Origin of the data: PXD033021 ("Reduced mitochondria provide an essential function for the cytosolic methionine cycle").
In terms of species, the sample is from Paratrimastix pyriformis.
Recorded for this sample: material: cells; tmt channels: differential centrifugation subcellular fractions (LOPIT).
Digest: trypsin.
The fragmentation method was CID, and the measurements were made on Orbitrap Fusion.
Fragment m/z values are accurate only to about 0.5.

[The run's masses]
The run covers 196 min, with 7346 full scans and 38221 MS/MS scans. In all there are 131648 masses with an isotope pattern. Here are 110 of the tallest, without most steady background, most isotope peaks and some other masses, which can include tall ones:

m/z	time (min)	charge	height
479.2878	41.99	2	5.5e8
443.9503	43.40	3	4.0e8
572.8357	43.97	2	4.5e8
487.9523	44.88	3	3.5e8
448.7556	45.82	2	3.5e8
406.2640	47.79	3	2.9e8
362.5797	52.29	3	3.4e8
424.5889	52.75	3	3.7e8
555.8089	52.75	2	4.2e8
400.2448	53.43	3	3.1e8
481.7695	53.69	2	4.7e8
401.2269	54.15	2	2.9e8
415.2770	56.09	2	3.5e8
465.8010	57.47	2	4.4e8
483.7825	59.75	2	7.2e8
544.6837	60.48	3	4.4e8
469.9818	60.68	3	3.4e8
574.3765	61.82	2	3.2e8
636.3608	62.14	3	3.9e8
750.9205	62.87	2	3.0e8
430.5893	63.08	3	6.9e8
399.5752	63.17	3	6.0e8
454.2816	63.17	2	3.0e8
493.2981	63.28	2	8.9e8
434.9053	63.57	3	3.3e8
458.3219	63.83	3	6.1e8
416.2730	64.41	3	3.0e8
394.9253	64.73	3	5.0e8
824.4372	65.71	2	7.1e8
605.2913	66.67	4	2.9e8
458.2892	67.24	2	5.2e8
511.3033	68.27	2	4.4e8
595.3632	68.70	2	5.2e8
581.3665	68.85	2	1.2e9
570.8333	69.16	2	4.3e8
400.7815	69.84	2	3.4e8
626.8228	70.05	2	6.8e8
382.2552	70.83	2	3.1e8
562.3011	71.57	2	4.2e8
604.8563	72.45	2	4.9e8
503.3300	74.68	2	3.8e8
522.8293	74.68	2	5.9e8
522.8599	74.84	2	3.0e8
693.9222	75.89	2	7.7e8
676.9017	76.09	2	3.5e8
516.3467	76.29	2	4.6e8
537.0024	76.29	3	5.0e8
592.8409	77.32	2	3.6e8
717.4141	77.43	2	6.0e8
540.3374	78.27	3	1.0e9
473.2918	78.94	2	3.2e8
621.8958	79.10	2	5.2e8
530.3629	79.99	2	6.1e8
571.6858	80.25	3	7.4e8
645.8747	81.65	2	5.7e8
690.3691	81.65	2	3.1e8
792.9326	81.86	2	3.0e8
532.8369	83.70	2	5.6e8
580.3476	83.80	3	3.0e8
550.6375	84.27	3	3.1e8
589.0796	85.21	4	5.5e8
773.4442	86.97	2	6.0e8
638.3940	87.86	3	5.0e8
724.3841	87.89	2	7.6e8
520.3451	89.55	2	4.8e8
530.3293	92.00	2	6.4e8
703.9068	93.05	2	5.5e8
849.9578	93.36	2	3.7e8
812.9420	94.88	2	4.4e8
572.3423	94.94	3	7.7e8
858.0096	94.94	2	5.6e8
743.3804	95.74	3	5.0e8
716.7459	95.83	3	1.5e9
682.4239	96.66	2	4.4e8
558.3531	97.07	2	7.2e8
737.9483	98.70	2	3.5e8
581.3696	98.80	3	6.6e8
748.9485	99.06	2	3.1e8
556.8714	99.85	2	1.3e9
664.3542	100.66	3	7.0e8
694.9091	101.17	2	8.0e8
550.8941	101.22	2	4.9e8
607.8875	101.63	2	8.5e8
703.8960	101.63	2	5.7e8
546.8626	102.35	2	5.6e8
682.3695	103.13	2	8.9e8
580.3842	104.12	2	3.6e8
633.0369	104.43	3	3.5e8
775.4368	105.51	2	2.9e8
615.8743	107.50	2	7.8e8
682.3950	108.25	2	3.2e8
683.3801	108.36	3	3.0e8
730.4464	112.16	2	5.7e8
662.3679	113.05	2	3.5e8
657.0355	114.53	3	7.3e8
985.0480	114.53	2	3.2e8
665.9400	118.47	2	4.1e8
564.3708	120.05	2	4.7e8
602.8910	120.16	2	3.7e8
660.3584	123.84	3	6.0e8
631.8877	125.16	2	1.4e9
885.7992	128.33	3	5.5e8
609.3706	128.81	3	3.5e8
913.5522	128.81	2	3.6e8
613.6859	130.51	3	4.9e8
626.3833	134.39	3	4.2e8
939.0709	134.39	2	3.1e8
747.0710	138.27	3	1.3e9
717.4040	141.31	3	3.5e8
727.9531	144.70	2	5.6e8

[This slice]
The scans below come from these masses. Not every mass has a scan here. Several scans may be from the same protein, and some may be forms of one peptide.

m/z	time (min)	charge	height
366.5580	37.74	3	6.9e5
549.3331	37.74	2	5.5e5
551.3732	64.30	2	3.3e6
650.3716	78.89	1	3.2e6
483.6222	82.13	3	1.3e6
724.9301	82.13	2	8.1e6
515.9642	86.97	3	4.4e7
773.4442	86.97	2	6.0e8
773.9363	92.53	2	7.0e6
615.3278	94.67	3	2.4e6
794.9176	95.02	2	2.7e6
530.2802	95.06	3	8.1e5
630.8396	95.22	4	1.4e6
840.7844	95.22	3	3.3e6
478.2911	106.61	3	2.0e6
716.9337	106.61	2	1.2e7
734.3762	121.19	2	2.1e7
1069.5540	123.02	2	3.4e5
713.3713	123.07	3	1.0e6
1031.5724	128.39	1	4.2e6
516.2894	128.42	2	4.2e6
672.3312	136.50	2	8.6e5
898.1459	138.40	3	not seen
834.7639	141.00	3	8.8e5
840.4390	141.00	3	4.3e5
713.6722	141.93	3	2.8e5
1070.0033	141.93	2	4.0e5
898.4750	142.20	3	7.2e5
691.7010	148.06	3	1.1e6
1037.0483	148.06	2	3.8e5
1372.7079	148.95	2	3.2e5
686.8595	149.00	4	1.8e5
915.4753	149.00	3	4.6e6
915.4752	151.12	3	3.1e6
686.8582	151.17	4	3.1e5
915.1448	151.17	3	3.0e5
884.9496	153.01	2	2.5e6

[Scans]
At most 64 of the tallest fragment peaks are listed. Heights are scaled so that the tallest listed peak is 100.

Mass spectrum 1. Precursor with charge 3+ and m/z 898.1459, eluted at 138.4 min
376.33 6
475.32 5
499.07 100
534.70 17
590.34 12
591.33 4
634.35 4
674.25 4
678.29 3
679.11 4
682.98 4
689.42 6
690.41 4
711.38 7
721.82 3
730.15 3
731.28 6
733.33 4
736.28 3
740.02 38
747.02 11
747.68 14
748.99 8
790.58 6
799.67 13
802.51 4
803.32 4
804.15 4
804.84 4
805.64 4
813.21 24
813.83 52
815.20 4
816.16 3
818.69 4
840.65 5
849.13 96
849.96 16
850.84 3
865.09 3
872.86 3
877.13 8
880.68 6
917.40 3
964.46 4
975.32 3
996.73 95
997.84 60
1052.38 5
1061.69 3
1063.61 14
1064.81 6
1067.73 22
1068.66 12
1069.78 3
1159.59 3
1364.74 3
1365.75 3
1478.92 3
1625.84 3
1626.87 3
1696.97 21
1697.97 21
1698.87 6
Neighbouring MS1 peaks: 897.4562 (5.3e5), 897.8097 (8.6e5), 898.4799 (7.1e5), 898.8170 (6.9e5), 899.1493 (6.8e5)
Best candidate: [TMT6plex]-YGIDATNVGDEGGFAPPIVDVK[TMT6plex]
P(correct): 99%
Identified fragments:
376.33,y1 +K[TMT6plex]
475.32,y2 +V
590.34,y3 +D
689.42,y4 +V
802.51,y5 +I
996.73,y7 +PP
499.07,y7++
1067.73,y8 +A
534.70,y8++
865.09,y15++
678.29,b4
964.46,b7 +ATN
1063.61,b8 +V
1364.74,b11 +GDE
682.98,b11++
711.38,b12++ +G
1478.92,b13 +G
740.02,b13++
1625.84,b14 +F
813.83,b14++
1696.97,b15 +A
849.13,b15++
591.33,y3 isotope
997.84,y7 isotope
1068.66,y8 isotope
1365.75,b11 isotope
1626.87,b14 isotope
1697.97,b15 isotope

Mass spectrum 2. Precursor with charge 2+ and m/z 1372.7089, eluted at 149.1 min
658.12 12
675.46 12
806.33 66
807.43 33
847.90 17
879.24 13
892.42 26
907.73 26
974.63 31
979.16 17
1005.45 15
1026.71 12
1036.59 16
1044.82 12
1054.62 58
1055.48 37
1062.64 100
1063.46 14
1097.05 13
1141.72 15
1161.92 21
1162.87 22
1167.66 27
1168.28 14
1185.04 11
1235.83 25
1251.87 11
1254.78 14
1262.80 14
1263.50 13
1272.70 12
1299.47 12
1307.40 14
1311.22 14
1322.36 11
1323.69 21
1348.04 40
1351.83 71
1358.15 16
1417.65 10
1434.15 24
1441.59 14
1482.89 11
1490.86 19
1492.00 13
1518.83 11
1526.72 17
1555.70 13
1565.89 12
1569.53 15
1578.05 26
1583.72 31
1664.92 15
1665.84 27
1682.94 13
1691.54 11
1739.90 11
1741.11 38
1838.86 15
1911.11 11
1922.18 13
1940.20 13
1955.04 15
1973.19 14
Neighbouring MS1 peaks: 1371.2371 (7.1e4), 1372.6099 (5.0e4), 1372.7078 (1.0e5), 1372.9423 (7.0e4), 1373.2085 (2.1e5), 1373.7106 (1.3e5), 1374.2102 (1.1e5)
Best candidate: [TMT6plex]-SGETSDTFISDLTVGLGC[Carbamidomethyl]GQ[Deamidated]LK[TMT6plex]
P(correct): 90%
Identified fragments:
675.46,y4
892.42,y6 +GC[Carbamidomethyl]
1005.45,y7 +L
1062.64,y8 +G
1161.92,y9 +V
1262.80,y10 +T
1490.86,y12 +DL
1578.05,y13 +S
806.33,b6
1054.62,b8 +TF
1167.66,b9 +I
1254.78,b10 +S
1482.89,b12 +DL
1583.72,b13 +T
1682.94,b14 +V
1739.90,b15 +G
1036.59,b8-H2O
1351.83,b11-H2O
1565.89,b13-H2O
1664.92,b14-H2O
807.43,b6 isotope
1055.48,b8 isotope
1063.46,y8 isotope
1492.00,y12 isotope

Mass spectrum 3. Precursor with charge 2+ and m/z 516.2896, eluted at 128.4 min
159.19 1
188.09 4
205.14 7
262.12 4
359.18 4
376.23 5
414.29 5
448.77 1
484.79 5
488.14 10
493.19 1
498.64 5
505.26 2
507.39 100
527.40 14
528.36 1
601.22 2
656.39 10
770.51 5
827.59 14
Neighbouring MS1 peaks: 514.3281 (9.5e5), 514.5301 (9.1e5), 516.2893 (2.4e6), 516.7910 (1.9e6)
Best candidate: [TMT6plex]-LALENGW
P(correct): 99%
Identified fragments:
205.14,y1 +W
262.12,y2 +G
376.23,y3 +N
505.26,y4 +E
414.29,b2 +[TMT6plex]-LA
527.40,b3 +L
656.39,b4 +E
770.51,b5 +N
827.59,b6 +G
188.09,y1-NH3
359.18,y3-NH3
488.14,y4-NH3
507.39,p-H2O++
159.19,immonium W
528.36,b3 isotope

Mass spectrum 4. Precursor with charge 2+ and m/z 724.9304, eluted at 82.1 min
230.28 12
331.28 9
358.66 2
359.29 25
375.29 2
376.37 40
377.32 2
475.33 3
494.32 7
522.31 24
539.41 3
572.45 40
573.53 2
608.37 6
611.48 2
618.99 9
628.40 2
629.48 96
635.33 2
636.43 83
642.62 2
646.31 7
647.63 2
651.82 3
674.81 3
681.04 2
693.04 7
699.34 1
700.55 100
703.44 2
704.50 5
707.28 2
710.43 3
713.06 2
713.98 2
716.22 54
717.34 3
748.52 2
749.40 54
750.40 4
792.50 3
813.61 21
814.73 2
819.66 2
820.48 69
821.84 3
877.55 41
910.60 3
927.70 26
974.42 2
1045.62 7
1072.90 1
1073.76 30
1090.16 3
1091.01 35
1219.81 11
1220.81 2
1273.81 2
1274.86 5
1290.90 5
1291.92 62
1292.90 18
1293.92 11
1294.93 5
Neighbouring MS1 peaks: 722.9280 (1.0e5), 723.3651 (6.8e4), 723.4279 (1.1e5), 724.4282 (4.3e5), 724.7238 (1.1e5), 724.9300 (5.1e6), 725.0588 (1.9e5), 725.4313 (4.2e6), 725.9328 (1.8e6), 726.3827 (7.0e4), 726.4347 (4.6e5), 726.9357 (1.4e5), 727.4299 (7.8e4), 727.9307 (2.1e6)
Best candidate: [TMT6plex]-ENVGALLM[Oxidation]K[TMT6plex]
P(correct): 98%
Identified fragments:
376.37,y1 +K[TMT6plex]
636.43,y3 +LM[Oxidation]
749.40,y4 +L
820.48,y5 +A
877.55,y6 +G
1091.01,y8 +NV
359.29,b1 +[TMT6plex]-E
572.45,b3 +NV
629.48,b4 +G
700.55,b5 +A
813.61,b6 +L
1073.76,b8 +LM[Oxidation]
611.48,b4-H2O
331.28,a1
1045.62,a8
716.22,p-H2O++
377.32,y1 isotope
573.53,b3 isotope
750.40,y4 isotope
814.73,b6 isotope

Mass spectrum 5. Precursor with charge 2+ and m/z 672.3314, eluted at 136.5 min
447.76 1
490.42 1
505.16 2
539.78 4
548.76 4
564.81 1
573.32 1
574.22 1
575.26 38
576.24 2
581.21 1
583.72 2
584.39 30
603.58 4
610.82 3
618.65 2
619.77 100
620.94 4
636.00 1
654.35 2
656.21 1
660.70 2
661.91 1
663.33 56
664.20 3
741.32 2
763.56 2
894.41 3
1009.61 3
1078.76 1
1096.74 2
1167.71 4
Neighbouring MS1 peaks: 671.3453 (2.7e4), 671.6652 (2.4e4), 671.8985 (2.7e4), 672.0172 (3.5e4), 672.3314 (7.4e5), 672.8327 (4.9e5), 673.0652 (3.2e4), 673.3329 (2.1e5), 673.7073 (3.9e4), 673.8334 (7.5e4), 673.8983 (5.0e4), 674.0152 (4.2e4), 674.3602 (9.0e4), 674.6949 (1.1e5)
Best candidate: [TMT6plex]-IFIC[Carbamidomethyl]MDSAAS
P(correct): 98%
Identified fragments:
490.42,b2 +[TMT6plex]-IF
603.58,b3 +I
763.56,b4 +C[Carbamidomethyl]
1009.61,b6 +MD
1167.71,b8 +SA
584.39,b8++
663.33,p-H2O++

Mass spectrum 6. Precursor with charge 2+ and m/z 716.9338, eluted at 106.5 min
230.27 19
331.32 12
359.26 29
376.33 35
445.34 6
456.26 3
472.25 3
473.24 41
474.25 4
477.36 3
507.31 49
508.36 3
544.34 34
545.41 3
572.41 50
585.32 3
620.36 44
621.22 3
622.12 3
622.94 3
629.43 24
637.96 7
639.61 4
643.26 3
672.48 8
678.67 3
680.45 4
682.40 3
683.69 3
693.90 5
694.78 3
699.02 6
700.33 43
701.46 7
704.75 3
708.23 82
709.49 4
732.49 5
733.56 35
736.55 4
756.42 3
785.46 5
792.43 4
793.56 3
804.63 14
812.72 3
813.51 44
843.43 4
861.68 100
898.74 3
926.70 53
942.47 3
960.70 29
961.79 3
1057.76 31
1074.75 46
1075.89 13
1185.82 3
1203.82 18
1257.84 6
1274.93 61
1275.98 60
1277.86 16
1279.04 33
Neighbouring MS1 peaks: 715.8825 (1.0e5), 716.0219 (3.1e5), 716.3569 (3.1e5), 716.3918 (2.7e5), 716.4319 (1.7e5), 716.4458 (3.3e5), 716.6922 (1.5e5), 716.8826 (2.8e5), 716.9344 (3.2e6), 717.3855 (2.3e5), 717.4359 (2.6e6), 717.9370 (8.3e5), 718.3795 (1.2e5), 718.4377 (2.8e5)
Compared with scan 4, this peptide measures about 15.99 Da lighter. Shared peaks include scan 4's b1, b3, b4, b5, b6 and y1. Shifted by that mass: scan 4's b8 to 1057.76, y3 to 620.36, y4 to 733.56, y5 to 804.63, y6 to 861.68.
Best candidate: [TMT6plex]-ENVGALLMK[TMT6plex]
P(correct): 99%
Identified fragments:
376.33,y1 +K[TMT6plex]
507.31,y2 +M
620.36,y3 +L
733.56,y4 +L
804.63,y5 +A
861.68,y6 +G
960.70,y7 +V
1074.75,y8 +N
359.26,b1 +[TMT6plex]-E
473.24,b2 +N
572.41,b3 +V
629.43,b4 +G
700.33,b5 +A
813.51,b6 +L
926.70,b7 +L
1057.76,b8 +M
456.26,b2-NH3
682.40,b5-H2O
331.32,a1
445.34,a2
544.34,a3
672.48,a5
708.23,p-H2O++
474.25,b2 isotope
508.36,y2 isotope
621.22,y3 isotope
701.46,b5 isotope
961.79,y7 isotope
1075.89,y8 isotope

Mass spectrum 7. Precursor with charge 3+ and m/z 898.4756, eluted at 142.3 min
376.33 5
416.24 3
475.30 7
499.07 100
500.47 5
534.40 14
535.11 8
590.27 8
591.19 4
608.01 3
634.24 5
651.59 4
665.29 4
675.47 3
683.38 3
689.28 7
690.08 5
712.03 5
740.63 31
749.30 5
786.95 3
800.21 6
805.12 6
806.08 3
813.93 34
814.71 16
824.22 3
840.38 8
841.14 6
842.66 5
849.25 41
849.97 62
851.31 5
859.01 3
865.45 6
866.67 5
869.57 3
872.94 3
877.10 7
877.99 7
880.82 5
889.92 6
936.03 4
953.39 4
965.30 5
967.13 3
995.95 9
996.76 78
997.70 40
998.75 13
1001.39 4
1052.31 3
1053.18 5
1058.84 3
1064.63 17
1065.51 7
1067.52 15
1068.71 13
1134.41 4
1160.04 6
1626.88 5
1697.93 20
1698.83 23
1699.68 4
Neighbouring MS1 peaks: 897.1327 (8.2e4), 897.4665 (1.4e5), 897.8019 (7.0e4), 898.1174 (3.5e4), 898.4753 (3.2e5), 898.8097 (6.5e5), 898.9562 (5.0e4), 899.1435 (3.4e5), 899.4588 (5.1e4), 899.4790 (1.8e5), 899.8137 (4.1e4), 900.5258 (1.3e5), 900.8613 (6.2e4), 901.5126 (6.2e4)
Compared with scan 1, this peptide measures about 0.99 Da heavier. Recurring here: scan 1's y1, y2, y3, y4, y7, y7++, y8 and y8++.
Best candidate: [TMT6plex]-YGIDATN[Deamidated]VGDEGGFAPPIVDVK[TMT6plex]
P(correct): 85%
Identified fragments:
376.33,y1 +K[TMT6plex]
475.30,y2 +V
590.27,y3 +D
689.28,y4 +V
996.76,y7 +PPI
499.07,y7++
1067.52,y8 +A
534.40,y8++
608.01,y9++ +F
786.95,y13++
749.30,b5
965.30,b7 +TN[Deamidated]
1064.63,b8 +V
683.38,b11++ +GDE
712.03,b12++ +G
740.63,b13++ +G
1626.88,b14 +F
813.93,b14++
1697.93,b15 +A
849.25,b15++
840.38,b15-H2O++
535.11,a3
997.70,y7 isotope
1065.51,b8 isotope
1068.71,y8 isotope
1698.83,b15 isotope

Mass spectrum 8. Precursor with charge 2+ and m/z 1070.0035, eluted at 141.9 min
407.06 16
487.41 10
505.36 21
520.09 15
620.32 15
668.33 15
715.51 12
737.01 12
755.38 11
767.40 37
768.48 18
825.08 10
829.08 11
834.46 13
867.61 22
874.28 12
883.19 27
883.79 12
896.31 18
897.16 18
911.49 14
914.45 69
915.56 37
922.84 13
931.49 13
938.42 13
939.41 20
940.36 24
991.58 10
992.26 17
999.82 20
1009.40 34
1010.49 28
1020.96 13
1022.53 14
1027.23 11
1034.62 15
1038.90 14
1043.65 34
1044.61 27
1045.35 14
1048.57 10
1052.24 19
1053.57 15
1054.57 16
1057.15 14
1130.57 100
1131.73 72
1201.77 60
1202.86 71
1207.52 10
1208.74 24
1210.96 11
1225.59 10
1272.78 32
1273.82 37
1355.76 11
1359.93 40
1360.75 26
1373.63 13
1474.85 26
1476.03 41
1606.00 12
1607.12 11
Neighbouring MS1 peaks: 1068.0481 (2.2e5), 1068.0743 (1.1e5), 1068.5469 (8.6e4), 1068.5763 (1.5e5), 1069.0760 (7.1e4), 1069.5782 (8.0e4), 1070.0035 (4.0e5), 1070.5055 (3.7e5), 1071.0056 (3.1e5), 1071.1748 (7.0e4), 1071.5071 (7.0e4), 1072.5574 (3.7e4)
Best candidate: IFIC[Carbamidomethyl]MDSAASEFFDEK[TMT6plex]
P(correct): 99%
Identified fragments:
505.36,y2 +EK[TMT6plex]
620.32,y3 +D
767.40,y4 +F
914.45,y5 +F
1043.65,y6 +E
1130.57,y7 +S
1201.77,y8 +A
1272.78,y9 +A
1359.93,y10 +S
1474.85,y11 +D
1606.00,y12 +M
883.79,y13++ +C[Carbamidomethyl]
940.36,y14++ +I
867.61,b7
938.42,b8 +A
1009.40,b9 +A
1225.59,b11 +SE
487.41,y2-H2O
991.58,b9-H2O
1207.52,b11-H2O
768.48,y4 isotope
915.56,y5 isotope
1010.49,b9 isotope
1044.61,y6 isotope
1131.73,y7 isotope
1360.75,y10 isotope
1607.12,y12 isotope

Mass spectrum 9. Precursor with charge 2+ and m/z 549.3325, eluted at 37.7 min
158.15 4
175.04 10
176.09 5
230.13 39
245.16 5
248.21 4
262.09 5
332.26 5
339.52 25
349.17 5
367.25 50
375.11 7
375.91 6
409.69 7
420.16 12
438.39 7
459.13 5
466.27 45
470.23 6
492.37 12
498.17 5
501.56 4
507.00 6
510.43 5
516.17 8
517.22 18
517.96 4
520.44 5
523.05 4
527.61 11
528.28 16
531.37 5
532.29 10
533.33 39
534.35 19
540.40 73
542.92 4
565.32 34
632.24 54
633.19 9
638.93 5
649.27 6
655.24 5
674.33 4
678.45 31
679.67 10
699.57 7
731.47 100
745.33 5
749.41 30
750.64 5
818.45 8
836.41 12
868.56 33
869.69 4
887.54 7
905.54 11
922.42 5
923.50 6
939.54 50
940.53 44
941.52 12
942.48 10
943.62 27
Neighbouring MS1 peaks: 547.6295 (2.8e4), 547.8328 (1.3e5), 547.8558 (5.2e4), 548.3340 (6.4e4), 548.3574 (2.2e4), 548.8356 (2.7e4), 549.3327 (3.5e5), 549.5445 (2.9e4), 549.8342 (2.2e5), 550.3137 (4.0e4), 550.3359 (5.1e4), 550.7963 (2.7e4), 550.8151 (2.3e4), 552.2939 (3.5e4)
Best candidate: [TMT6plex]-HVVLASSR
P(correct): 90%
Identified fragments:
175.04,y1 +R
262.09,y2 +S
349.17,y3 +S
420.16,y4 +A
533.33,y5 +L
632.24,y6 +V
731.47,y7 +V
367.25,b1 +[TMT6plex]-H
466.27,b2 +V
565.32,b3 +V
678.45,b4 +L
749.41,b5 +A
836.41,b6 +S
923.50,b7 +S
245.16,y2-NH3
516.17,y5-NH3
818.45,b6-H2O
905.54,b7-H2O
438.39,a2
540.40,p-H2O++
633.19,y6 isotope

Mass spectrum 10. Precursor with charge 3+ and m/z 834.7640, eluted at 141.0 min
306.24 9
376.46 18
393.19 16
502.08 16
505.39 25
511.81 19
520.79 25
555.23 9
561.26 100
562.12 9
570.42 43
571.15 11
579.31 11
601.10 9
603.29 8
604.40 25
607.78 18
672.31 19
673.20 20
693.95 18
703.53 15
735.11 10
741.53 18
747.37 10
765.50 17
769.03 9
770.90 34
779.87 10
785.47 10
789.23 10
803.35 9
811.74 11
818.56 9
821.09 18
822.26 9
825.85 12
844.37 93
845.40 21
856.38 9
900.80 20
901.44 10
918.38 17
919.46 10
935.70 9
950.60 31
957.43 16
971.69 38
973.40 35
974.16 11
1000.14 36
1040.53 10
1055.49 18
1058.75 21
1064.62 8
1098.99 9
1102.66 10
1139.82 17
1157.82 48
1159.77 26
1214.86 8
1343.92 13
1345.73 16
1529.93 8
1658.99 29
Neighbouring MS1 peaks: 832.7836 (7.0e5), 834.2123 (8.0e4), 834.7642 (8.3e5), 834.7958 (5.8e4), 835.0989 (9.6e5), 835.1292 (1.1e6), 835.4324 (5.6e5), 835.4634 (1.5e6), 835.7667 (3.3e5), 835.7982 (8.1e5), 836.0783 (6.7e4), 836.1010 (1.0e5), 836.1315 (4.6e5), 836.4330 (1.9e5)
Best candidate: [TMT6plex]-VLLSVDTTVGEGEEPWPASMR
P(correct): 99%
Identified fragments:
306.24,y2 +MR
393.19,y3 +S
561.26,y5 +PA
747.37,y6 +W
844.37,y7 +P
973.40,y8 +E
1102.66,y9 +E
1159.77,y10 +G
1345.73,y12 +GE
741.53,b5
1058.75,b8 +DTT
1157.82,b9 +V
1214.86,b10 +G
1343.92,b11 +E
1529.93,b13 +GE
765.50,b13++
1658.99,b14 +E
971.69,b16++ +PW
1139.82,b9-H2O
821.09,b14-H2O++
562.12,y5 isotope
845.40,y7 isotope

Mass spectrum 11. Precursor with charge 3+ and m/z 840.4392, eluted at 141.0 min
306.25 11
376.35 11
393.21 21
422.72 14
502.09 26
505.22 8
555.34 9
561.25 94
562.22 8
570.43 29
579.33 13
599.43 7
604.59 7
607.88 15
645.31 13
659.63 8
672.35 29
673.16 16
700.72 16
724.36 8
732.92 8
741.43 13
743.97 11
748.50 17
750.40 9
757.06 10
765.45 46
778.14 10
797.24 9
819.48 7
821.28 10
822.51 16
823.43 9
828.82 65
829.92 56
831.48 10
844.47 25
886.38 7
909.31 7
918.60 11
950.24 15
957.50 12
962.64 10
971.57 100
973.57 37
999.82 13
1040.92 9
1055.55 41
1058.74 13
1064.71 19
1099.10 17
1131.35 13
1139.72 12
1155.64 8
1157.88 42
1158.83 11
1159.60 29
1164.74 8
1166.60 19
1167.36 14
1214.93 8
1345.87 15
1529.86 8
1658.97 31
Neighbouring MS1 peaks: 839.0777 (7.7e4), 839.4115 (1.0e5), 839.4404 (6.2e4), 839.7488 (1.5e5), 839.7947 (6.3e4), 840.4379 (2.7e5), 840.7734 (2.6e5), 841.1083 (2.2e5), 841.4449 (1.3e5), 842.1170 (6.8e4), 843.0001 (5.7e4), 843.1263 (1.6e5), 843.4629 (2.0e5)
Best candidate: [TMT6plex]-VLLSVDTTVGEGEEPWPASM[Oxidation]R selected as M+1
P(correct): 85%
Identified fragments:
555.34,b3 +[TMT6plex]-VLL
741.43,b5 +SV
957.50,b7 +DT
1058.74,b8 +T
1157.88,b9 +V
1214.93,b10 +G
607.88,b10++
700.72,b12++ +EG
1529.86,b13 +E
765.45,b13++
1658.97,b14 +E
971.57,b16++ +PW
1055.55,b18++ +PA
1099.10,b19++ +S
973.57,y18-H2O++
1139.72,b9-H2O
962.64,b16-H2O++
579.33,y10-H2O++ or b9++
672.35,b11++ or y12-H2O++
1158.83,b9 isotope

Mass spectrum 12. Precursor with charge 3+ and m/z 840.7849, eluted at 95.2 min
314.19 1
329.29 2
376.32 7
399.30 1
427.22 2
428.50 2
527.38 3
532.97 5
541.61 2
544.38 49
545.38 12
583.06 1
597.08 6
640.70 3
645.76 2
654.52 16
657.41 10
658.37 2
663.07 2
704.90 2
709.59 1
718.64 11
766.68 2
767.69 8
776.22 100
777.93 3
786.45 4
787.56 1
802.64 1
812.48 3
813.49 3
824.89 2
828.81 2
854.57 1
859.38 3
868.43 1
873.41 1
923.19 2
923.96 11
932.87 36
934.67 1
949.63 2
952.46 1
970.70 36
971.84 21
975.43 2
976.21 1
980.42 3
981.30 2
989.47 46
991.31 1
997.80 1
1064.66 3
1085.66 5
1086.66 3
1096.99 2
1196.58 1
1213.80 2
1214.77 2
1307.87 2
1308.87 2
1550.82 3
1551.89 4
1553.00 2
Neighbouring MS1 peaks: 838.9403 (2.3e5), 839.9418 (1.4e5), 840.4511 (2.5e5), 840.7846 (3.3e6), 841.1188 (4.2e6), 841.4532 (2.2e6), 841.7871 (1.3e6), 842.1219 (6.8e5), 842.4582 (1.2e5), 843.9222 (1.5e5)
Best candidate: [TMT6plex]-VVVLGDHDQDQDPSEIPAK[TMT6plex]
P(correct): 99%
Identified fragments:
376.32,y1 +K[TMT6plex]
544.38,y3 +PA
657.41,y4 +I
970.70,y7 +PSE
1085.66,y8 +D
1213.80,y9 +Q
640.70,b4
812.48,b6 +GD
1064.66,b8 +HD
532.97,b8++
597.08,b9++ +Q
654.52,b10++ +D
718.64,b11++ +Q
1550.82,b12 +D
776.22,b12++
932.87,b15++ +PSE
989.47,b16++ +I
545.38,y3 isotope
658.37,y4 isotope
971.84,y7 isotope
1086.66,y8 isotope
1214.77,y9 isotope

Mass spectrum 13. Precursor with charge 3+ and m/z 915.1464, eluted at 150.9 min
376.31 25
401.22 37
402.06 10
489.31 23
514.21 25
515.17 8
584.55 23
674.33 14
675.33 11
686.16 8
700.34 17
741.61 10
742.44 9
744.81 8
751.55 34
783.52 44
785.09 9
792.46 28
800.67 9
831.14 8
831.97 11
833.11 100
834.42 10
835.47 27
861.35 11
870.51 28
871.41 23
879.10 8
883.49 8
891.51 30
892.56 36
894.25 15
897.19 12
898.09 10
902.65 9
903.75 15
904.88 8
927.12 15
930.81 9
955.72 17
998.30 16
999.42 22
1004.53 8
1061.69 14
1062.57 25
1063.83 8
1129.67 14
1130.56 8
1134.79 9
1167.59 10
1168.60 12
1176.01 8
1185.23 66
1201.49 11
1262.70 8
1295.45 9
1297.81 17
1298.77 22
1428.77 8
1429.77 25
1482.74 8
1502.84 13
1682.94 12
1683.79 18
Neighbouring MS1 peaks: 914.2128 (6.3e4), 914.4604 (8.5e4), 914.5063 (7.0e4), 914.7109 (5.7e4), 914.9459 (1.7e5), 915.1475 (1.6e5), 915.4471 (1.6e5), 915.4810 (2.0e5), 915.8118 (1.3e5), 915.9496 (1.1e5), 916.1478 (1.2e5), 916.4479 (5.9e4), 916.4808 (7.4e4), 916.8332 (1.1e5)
Compared with scan 2, this peptide measures about 0.99 Da lighter. Shared peaks include that scan's b9, b12 and b14.
Best candidate: [TMT6plex]-SGETSDTFISDLTVGLGC[Carbamidomethyl]GQLK[TMT6plex]
P(correct): 90%
Identified fragments:
376.31,y1 +K[TMT6plex]
489.31,y2 +L
674.33,y4 +GQ
834.42,y5 +C[Carbamidomethyl]
891.51,y6 +G
1004.53,y7 +L
1061.69,y8 +G
1167.59,b9
1482.74,b12 +SDL
792.46,b13++ +T
1682.94,b14 +V
870.51,b15++ +G
927.12,b16++ +L
955.72,b17++ +G
783.52,b13-H2O++
833.11,b14-H2O++

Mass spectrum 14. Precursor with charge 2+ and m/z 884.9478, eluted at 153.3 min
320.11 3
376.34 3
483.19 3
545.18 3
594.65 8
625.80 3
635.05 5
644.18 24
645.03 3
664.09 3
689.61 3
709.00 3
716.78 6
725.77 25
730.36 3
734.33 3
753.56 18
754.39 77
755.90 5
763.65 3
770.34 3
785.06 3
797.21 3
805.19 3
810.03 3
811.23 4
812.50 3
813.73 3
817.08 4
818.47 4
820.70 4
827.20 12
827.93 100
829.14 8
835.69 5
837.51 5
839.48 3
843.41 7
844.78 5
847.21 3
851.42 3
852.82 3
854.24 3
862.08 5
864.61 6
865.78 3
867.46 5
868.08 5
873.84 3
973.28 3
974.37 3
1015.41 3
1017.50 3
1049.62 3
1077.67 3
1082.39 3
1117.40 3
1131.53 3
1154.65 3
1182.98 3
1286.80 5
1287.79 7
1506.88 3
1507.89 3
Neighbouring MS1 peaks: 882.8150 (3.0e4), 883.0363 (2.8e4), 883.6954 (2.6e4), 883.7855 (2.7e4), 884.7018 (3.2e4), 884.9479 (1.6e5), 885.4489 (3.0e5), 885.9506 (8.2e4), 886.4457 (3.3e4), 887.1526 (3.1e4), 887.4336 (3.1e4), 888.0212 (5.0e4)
Best candidate: [TMT6plex]-IEEELGSEAVYGFP
P(correct): 85%
Identified fragments:
320.11,y3 +GFP
483.19,y4 +Y
730.36,b4
843.41,b5 +L
1286.80,b10
1506.88,b12 +YG
851.42,y8-H2O
1507.89,b12 isotope

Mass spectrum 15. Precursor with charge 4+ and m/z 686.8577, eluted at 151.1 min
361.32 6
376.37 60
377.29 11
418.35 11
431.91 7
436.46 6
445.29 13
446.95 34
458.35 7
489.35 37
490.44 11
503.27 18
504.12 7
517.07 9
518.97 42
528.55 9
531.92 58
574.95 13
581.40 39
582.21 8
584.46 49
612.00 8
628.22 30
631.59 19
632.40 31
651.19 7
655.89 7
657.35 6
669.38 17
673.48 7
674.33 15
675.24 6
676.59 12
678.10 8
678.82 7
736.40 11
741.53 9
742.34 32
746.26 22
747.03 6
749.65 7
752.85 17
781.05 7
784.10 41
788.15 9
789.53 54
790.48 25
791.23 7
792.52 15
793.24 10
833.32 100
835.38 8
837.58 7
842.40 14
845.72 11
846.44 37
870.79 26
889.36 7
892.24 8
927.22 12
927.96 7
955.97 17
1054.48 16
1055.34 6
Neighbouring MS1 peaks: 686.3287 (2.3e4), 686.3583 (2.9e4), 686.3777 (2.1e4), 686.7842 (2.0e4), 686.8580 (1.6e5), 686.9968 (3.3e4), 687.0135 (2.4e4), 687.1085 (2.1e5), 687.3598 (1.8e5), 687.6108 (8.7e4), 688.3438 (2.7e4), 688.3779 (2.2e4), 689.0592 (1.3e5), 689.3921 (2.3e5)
Compared with scan 13, this peptide measures about 0.98 Da heavier. The peaks in common include that scan's b13++, b15++, b16++, b17++, y1 and y2.
Best candidate: [TMT6plex]-SGETSDTFISDLTVGLGC[Carbamidomethyl]GQ[Deamidated]LK[TMT6plex]
P(correct): 85%
Identified fragments:
376.37,y1 +K[TMT6plex]
489.35,y2 +L
835.38,y5 +C[Carbamidomethyl]GQ[Deamidated]
418.35,y5++
446.95,y6++ +G
531.92,y8++ +GL
581.40,y9++ +V
746.26,y12++ +DLT
789.53,y13++ +S
846.44,y14++ +I
503.27,b3 +[TMT6plex]-SGE
1054.48,b8
742.34,b12++
792.52,b13++ +T
842.40,b14++ +V
870.79,b15++ +G
927.22,b16++ +L
955.97,b17++ +G
657.35,y4-H2O
673.48,b5-H2O
889.36,b7-H2O
676.59,b11-H2O++
377.29,y1 isotope
490.44,y2 isotope
504.12,b3 isotope
1055.34,b8 isotope

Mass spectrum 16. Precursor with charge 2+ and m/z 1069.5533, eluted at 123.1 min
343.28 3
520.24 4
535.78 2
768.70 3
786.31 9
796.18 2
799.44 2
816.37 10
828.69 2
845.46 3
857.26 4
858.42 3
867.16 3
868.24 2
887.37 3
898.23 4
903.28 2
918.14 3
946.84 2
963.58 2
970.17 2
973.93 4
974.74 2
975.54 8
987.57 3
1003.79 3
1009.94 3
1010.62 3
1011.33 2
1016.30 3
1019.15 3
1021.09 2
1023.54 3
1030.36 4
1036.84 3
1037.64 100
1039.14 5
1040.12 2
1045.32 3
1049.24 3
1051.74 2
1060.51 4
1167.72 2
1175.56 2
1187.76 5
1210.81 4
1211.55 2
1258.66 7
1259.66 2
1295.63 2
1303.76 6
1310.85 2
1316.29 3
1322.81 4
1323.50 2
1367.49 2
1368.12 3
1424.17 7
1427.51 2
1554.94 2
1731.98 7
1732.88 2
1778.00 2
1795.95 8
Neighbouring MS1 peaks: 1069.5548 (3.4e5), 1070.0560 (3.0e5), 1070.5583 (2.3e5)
Best candidate: [TMT6plex]-LPMQEYM[Oxidation]IAPAGAPTFR
P(correct): 90%
Identified fragments:
520.24,y4
816.37,y8
887.37,y9 +A
1795.95,y16
343.28,b1 +[TMT6plex]-L
1322.81,b9
799.44,y8-NH3
1778.00,y16-H2O
963.58,a6

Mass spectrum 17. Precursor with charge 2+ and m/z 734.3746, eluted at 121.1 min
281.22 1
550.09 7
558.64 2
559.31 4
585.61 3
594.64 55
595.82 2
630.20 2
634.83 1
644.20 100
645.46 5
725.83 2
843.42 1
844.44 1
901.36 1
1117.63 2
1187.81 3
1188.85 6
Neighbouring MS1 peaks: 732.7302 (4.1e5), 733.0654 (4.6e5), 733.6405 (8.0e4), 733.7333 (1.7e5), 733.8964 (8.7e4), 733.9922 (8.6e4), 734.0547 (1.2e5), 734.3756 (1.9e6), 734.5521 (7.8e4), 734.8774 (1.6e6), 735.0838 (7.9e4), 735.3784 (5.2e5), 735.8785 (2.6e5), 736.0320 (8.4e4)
Best candidate: [TMT6plex]-IEEELGSEAVY
P(correct): 60%
Identified fragments:
281.22,y2 +VY
843.42,b5
1187.81,b9

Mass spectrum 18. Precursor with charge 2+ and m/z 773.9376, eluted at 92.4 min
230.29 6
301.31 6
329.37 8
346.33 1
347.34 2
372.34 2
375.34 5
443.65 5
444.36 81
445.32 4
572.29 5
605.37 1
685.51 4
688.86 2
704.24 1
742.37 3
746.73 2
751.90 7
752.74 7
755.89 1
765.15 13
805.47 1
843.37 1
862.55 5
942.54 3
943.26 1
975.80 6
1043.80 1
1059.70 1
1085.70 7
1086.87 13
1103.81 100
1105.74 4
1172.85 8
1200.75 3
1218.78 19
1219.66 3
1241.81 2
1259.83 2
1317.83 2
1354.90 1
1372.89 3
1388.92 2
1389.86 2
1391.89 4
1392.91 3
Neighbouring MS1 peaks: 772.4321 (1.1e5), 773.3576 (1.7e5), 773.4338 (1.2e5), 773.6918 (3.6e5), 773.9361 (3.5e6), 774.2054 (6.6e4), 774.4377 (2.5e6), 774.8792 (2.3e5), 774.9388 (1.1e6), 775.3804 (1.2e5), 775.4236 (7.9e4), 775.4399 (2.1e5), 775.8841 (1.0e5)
Best candidate: [TMT6plex]-VN[Deamidated]QIGTVTESIR
P(correct): 90%
Also possible: [TMT6plex]-VNQ[Deamidated]IGTVTESIR, 10%
These differ only in where the modification sits.
Identified fragments for the first candidate:
375.34,y3 +SIR
605.37,y5 +TE
862.55,y8 +GTV
975.80,y9 +I
1103.81,y10 +Q
1218.78,y11 +N[Deamidated]
329.37,b1 +[TMT6plex]-V
444.36,b2 +N[Deamidated]
572.29,b3 +Q
685.51,b4 +I
742.37,b5 +G
942.54,b7 +TV
1172.85,b9 +TE
1259.83,b10 +S
1372.89,b11 +I
1085.70,y10-H2O
1086.87,y10-NH3
1200.75,y11-H2O
301.31,a1
765.15,p-H2O++
445.32,b2 isotope
1219.66,y11 isotope

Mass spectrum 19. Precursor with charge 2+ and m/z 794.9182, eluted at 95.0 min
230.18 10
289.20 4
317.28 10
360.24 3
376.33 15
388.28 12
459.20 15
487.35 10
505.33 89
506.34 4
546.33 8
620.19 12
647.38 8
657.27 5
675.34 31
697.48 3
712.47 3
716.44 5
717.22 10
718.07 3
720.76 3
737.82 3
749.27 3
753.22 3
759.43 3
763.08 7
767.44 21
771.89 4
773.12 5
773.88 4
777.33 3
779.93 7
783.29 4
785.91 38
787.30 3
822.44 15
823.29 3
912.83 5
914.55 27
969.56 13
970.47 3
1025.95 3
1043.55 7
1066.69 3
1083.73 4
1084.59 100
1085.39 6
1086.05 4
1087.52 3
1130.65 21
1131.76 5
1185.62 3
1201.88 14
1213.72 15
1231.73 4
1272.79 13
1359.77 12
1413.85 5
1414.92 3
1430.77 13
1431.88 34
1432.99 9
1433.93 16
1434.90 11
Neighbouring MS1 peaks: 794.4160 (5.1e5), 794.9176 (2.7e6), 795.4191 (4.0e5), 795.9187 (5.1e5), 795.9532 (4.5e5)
Compared with scan 8, the neutral mass is about 550.17 Da lighter. Shared peaks include scan 8's y2, y4, y5, y6, y7 and y9. Moved by the same mass: scan 8's b7 to 317.28 (b1 here), b8 to 388.28 (b2 here), b9 to 459.20 (b3 here), b11 to 675.34 (b5 here).
Best candidate: [TMT6plex]-SAASEFFDEK[TMT6plex]
P(correct): 99%
Identified fragments:
376.33,y1 +K[TMT6plex]
505.33,y2 +E
767.44,y4 +FD
914.55,y5 +F
1043.55,y6 +E
1130.65,y7 +S
1272.79,y9 +AA
317.28,b1 +[TMT6plex]-S
388.28,b2 +A
459.20,b3 +A
546.33,b4 +S
675.34,b5 +E
822.44,b6 +F
969.56,b7 +F
1084.59,b8 +D
1213.72,b9 +E
487.35,y2-H2O
1066.69,b8-H2O
289.20,a1
360.24,a2
647.38,a5
1185.62,a9
785.91,p-H2O++
506.34,y2 isotope
823.29,b6 isotope
970.47,b7 isotope
1131.76,y7 isotope

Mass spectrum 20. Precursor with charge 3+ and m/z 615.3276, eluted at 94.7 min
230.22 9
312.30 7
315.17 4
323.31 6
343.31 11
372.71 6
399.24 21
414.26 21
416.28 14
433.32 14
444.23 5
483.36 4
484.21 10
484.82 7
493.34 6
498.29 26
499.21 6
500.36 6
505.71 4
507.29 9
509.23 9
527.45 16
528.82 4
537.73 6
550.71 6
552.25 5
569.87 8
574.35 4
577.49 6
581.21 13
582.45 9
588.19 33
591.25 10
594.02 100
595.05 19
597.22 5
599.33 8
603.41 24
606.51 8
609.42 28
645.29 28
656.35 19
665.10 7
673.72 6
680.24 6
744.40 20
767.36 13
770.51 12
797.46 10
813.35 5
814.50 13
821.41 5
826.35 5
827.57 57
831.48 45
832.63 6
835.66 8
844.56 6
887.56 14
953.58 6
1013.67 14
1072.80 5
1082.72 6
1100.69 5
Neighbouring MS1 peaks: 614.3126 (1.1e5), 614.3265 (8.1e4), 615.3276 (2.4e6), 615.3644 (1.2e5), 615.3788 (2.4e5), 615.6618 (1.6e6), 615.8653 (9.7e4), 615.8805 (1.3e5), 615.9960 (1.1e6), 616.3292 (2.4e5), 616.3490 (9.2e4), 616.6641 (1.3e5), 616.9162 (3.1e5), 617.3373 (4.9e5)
Compared with scan 3, the neutral mass is about 812.40 Da heavier. Shared peaks include that scan's b2, b3, b4, b5 and b6.
Best candidate: [TMT6plex]-LALENGWSVM[Oxidation]VSHR
P(correct): 99%
Identified fragments:
312.30,y2 +HR
399.24,y3 +S
498.29,y4 +V
645.29,y5 +M[Oxidation]
323.31,y5++
744.40,y6 +V
372.71,y6++
831.48,y7 +S
416.28,y7++
509.23,y8++ +W
537.73,y9++ +G
343.31,b1 +[TMT6plex]-L
414.26,b2 +A
527.45,b3 +L
656.35,b4 +E
770.51,b5 +N
827.57,b6 +G
1013.67,b7 +W
507.29,b7++
1100.69,b8 +S
767.36,b12++
835.66,b13++ +H
528.82,y9-H2O++
609.42,p-H2O+++
499.21,y4 isotope
832.63,y7 isotope

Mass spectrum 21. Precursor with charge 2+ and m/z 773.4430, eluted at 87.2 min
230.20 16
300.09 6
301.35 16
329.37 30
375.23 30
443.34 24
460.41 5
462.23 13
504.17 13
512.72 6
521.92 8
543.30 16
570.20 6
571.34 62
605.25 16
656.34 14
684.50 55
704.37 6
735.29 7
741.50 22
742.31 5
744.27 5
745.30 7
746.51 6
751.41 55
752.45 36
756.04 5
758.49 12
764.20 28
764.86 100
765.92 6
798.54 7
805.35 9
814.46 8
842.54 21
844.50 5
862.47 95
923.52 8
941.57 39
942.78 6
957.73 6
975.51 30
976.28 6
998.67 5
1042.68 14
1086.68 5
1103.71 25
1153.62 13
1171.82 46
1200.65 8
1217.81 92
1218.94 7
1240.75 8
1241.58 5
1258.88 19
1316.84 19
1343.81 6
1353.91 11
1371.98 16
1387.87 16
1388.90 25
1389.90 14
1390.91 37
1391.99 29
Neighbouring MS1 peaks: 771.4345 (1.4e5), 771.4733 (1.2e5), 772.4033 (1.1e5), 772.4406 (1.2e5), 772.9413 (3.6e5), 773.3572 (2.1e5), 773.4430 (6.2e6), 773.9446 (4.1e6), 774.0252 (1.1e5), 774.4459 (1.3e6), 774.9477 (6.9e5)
Compared with scan 18, this peptide measures about 0.99 Da lighter. Shared peaks include scan 18's b1, y3, y5, y8, y9 and y10.
Best candidate: [TMT6plex]-VNQIGTVTESIR
P(correct): 99%
Identified fragments:
375.23,y3 +SIR
504.17,y4 +E
605.25,y5 +T
704.37,y6 +V
805.35,y7 +T
862.47,y8 +G
975.51,y9 +I
1103.71,y10 +Q
1217.81,y11 +N
329.37,b1 +[TMT6plex]-V
443.34,b2 +N
571.34,b3 +Q
684.50,b4 +I
741.50,b5 +G
842.54,b6 +T
941.57,b7 +V
1042.68,b8 +T
1171.82,b9 +E
1258.88,b10 +S
1371.98,b11 +I
844.50,y8-H2O
957.73,y9-H2O
1086.68,y10-NH3
1200.65,y11-NH3
923.52,b7-H2O
1153.62,b9-H2O
1240.75,b10-H2O
1353.91,b11-H2O
301.35,a1
543.30,a3
656.34,a4
814.46,a6
1343.81,a11
764.86,p-H2O++
742.31,b5 isotope
1218.94,y11 isotope

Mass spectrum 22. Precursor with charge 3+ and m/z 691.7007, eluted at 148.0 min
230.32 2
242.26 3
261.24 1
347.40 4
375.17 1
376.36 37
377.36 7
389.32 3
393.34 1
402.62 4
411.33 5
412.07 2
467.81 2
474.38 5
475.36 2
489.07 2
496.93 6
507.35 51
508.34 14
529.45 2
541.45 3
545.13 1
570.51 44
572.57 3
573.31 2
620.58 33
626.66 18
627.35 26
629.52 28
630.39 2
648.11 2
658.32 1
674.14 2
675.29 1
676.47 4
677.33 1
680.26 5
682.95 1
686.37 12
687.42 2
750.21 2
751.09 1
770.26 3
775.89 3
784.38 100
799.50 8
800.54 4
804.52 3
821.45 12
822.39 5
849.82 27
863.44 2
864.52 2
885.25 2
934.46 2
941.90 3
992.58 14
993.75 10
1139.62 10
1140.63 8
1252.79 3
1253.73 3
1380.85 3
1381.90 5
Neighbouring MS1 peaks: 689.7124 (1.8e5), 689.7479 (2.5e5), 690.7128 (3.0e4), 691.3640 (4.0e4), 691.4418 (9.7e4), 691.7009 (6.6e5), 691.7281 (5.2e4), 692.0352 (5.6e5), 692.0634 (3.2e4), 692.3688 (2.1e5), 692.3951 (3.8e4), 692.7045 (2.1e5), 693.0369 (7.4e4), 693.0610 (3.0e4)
Best candidate: [TMT6plex]-YQDNLEFLQWMK[TMT6plex]
P(correct): 99%
Identified fragments:
376.36,y1 +K[TMT6plex]
507.35,y2 +M
347.40,y3++ +W
821.45,y4 +Q
411.33,y4++
934.46,y5 +L
467.81,y5++
541.45,y6++ +F
863.44,b5
992.58,b6 +E
496.93,b6++
1139.62,b7 +F
570.51,b7++
1252.79,b8 +L
626.66,b8++
1380.85,b9 +Q
784.38,b10++ +W
849.82,b11++ +M
676.47,y3-NH3
804.52,y4-NH3
377.36,y1 isotope
508.34,y2 isotope
677.33,y3-NH3 isotope
822.39,y4 isotope
864.52,b5 isotope
993.75,b6 isotope
1140.63,b7 isotope

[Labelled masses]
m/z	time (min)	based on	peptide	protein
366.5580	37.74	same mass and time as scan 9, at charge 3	[TMT6plex]-HVVLASSR	Lysophosphatidylcholine acyltransferase 2 (A0ABQ8UU98)
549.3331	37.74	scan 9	[TMT6plex]-HVVLASSR	Lysophosphatidylcholine acyltransferase 2 (A0ABQ8UU98)
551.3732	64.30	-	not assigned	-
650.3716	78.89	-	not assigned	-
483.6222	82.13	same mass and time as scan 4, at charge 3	[TMT6plex]-ENVGALLM[Oxidation]K[TMT6plex]	Lysophosphatidylcholine acyltransferase 2 (A0ABQ8UU98)
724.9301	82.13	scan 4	[TMT6plex]-ENVGALLM[Oxidation]K[TMT6plex]	Lysophosphatidylcholine acyltransferase 2 (A0ABQ8UU98)
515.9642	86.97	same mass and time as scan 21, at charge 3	[TMT6plex]-VNQIGTVTESIR	phosphopyruvate hydratase (A0SNX4)
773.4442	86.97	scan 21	[TMT6plex]-VNQIGTVTESIR	phosphopyruvate hydratase (A0SNX4)
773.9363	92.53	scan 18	[TMT6plex]-VN[Deamidated]QIGTVTESIR (site uncertain)	phosphopyruvate hydratase (A0SNX4)
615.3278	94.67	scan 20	[TMT6plex]-LALENGWSVM[Oxidation]VSHR	phosphopyruvate hydratase (A0SNX4)
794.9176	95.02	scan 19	[TMT6plex]-SAASEFFDEK[TMT6plex]	phosphopyruvate hydratase (A0SNX4)
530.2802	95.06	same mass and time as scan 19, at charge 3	[TMT6plex]-SAASEFFDEK[TMT6plex]	phosphopyruvate hydratase (A0SNX4)
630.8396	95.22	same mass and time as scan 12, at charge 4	[TMT6plex]-VVVLGDHDQDQDPSEIPAK[TMT6plex]	Vacuolar membrane protease (A0ABQ8U994)
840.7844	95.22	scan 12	[TMT6plex]-VVVLGDHDQDQDPSEIPAK[TMT6plex]	Vacuolar membrane protease (A0ABQ8U994)
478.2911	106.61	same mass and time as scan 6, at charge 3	[TMT6plex]-ENVGALLMK[TMT6plex]	Lysophosphatidylcholine acyltransferase 2 (A0ABQ8UU98)
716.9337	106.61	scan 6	[TMT6plex]-ENVGALLMK[TMT6plex]	Lysophosphatidylcholine acyltransferase 2 (A0ABQ8UU98)
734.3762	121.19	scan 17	[TMT6plex]-IEEELGSEAVY (uncertain)	phosphopyruvate hydratase (A0SNX4), if the peptide is right
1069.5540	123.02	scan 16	[TMT6plex]-LPMQEYM[Oxidation]IAPAGAPTFR	phosphopyruvate hydratase (A0SNX4)
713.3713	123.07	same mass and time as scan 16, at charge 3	[TMT6plex]-LPMQEYM[Oxidation]IAPAGAPTFR	phosphopyruvate hydratase (A0SNX4)
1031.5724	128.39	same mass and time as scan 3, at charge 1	[TMT6plex]-LALENGW	phosphopyruvate hydratase (A0SNX4)
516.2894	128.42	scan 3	[TMT6plex]-LALENGW	phosphopyruvate hydratase (A0SNX4)
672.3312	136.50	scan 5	[TMT6plex]-IFIC[Carbamidomethyl]MDSAAS	phosphopyruvate hydratase (A0SNX4)
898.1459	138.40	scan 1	[TMT6plex]-YGIDATNVGDEGGFAPPIVDVK[TMT6plex]	phosphopyruvate hydratase (A0SNX4)
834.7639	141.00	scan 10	[TMT6plex]-VLLSVDTTVGEGEEPWPASMR	Vacuolar membrane protease (A0ABQ8U994)
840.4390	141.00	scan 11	[TMT6plex]-VLLSVDTTVGEGEEPWPASM[Oxidation]R selected as M+1	Vacuolar membrane protease (A0ABQ8U994)
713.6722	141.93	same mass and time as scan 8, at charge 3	IFIC[Carbamidomethyl]MDSAASEFFDEK[TMT6plex]	phosphopyruvate hydratase (A0SNX4)
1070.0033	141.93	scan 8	IFIC[Carbamidomethyl]MDSAASEFFDEK[TMT6plex]	phosphopyruvate hydratase (A0SNX4)
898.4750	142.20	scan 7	[TMT6plex]-YGIDATN[Deamidated]VGDEGGFAPPIVDVK[TMT6plex]	phosphopyruvate hydratase (A0SNX4)
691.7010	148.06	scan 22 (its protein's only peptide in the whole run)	[TMT6plex]-YQDNLEFLQWMK[TMT6plex]	Microtubule-associated protein RP/EB family member 1C (A0ABQ8USN1) (rests on one peptide)
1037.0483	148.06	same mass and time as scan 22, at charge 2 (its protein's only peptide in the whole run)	[TMT6plex]-YQDNLEFLQWMK[TMT6plex]	Microtubule-associated protein RP/EB family member 1C (A0ABQ8USN1) (rests on one peptide)
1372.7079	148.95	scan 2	[TMT6plex]-SGETSDTFISDLTVGLGC[Carbamidomethyl]GQ[Deamidated]LK[TMT6plex]	phosphopyruvate hydratase (A0SNX4)
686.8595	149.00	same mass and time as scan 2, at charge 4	[TMT6plex]-SGETSDTFISDLTVGLGC[Carbamidomethyl]GQ[Deamidated]LK[TMT6plex]	phosphopyruvate hydratase (A0SNX4)
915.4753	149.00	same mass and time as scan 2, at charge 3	[TMT6plex]-SGETSDTFISDLTVGLGC[Carbamidomethyl]GQ[Deamidated]LK[TMT6plex]	phosphopyruvate hydratase (A0SNX4)
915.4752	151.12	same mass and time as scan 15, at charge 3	[TMT6plex]-SGETSDTFISDLTVGLGC[Carbamidomethyl]GQ[Deamidated]LK[TMT6plex]	phosphopyruvate hydratase (A0SNX4)
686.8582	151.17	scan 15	[TMT6plex]-SGETSDTFISDLTVGLGC[Carbamidomethyl]GQ[Deamidated]LK[TMT6plex]	phosphopyruvate hydratase (A0SNX4)
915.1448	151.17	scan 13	[TMT6plex]-SGETSDTFISDLTVGLGC[Carbamidomethyl]GQLK[TMT6plex]	phosphopyruvate hydratase (A0SNX4)
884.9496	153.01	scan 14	[TMT6plex]-IEEELGSEAVYGFP	phosphopyruvate hydratase (A0SNX4)

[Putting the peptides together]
- Scans 1, 2, 3, 5, 7, 8, 13, 14, 15, 16, 18, 19, 20 and 21: 10 peptides of phosphopyruvate hydratase (PAPYR_1396, A0SNX4). These scans cover residues 162-178, 199-220, 239-254, 348-359, 363-398 and 417-430 of its 440 residues. Scan 17 may belong here too.
- Scans 4, 6 and 9: 2 peptides of Lysophosphatidylcholine acyltransferase 2 (PAPYR_711, A0ABQ8UU98). These scans cover residues 86-93 and 187-195 of its 350 residues.
- Scans 10, 11 and 12: 2 peptides of Vacuolar membrane protease (PAPYR_10129, A0ABQ8U994). These scans cover residues 846-866 and 881-899 of its 984 residues.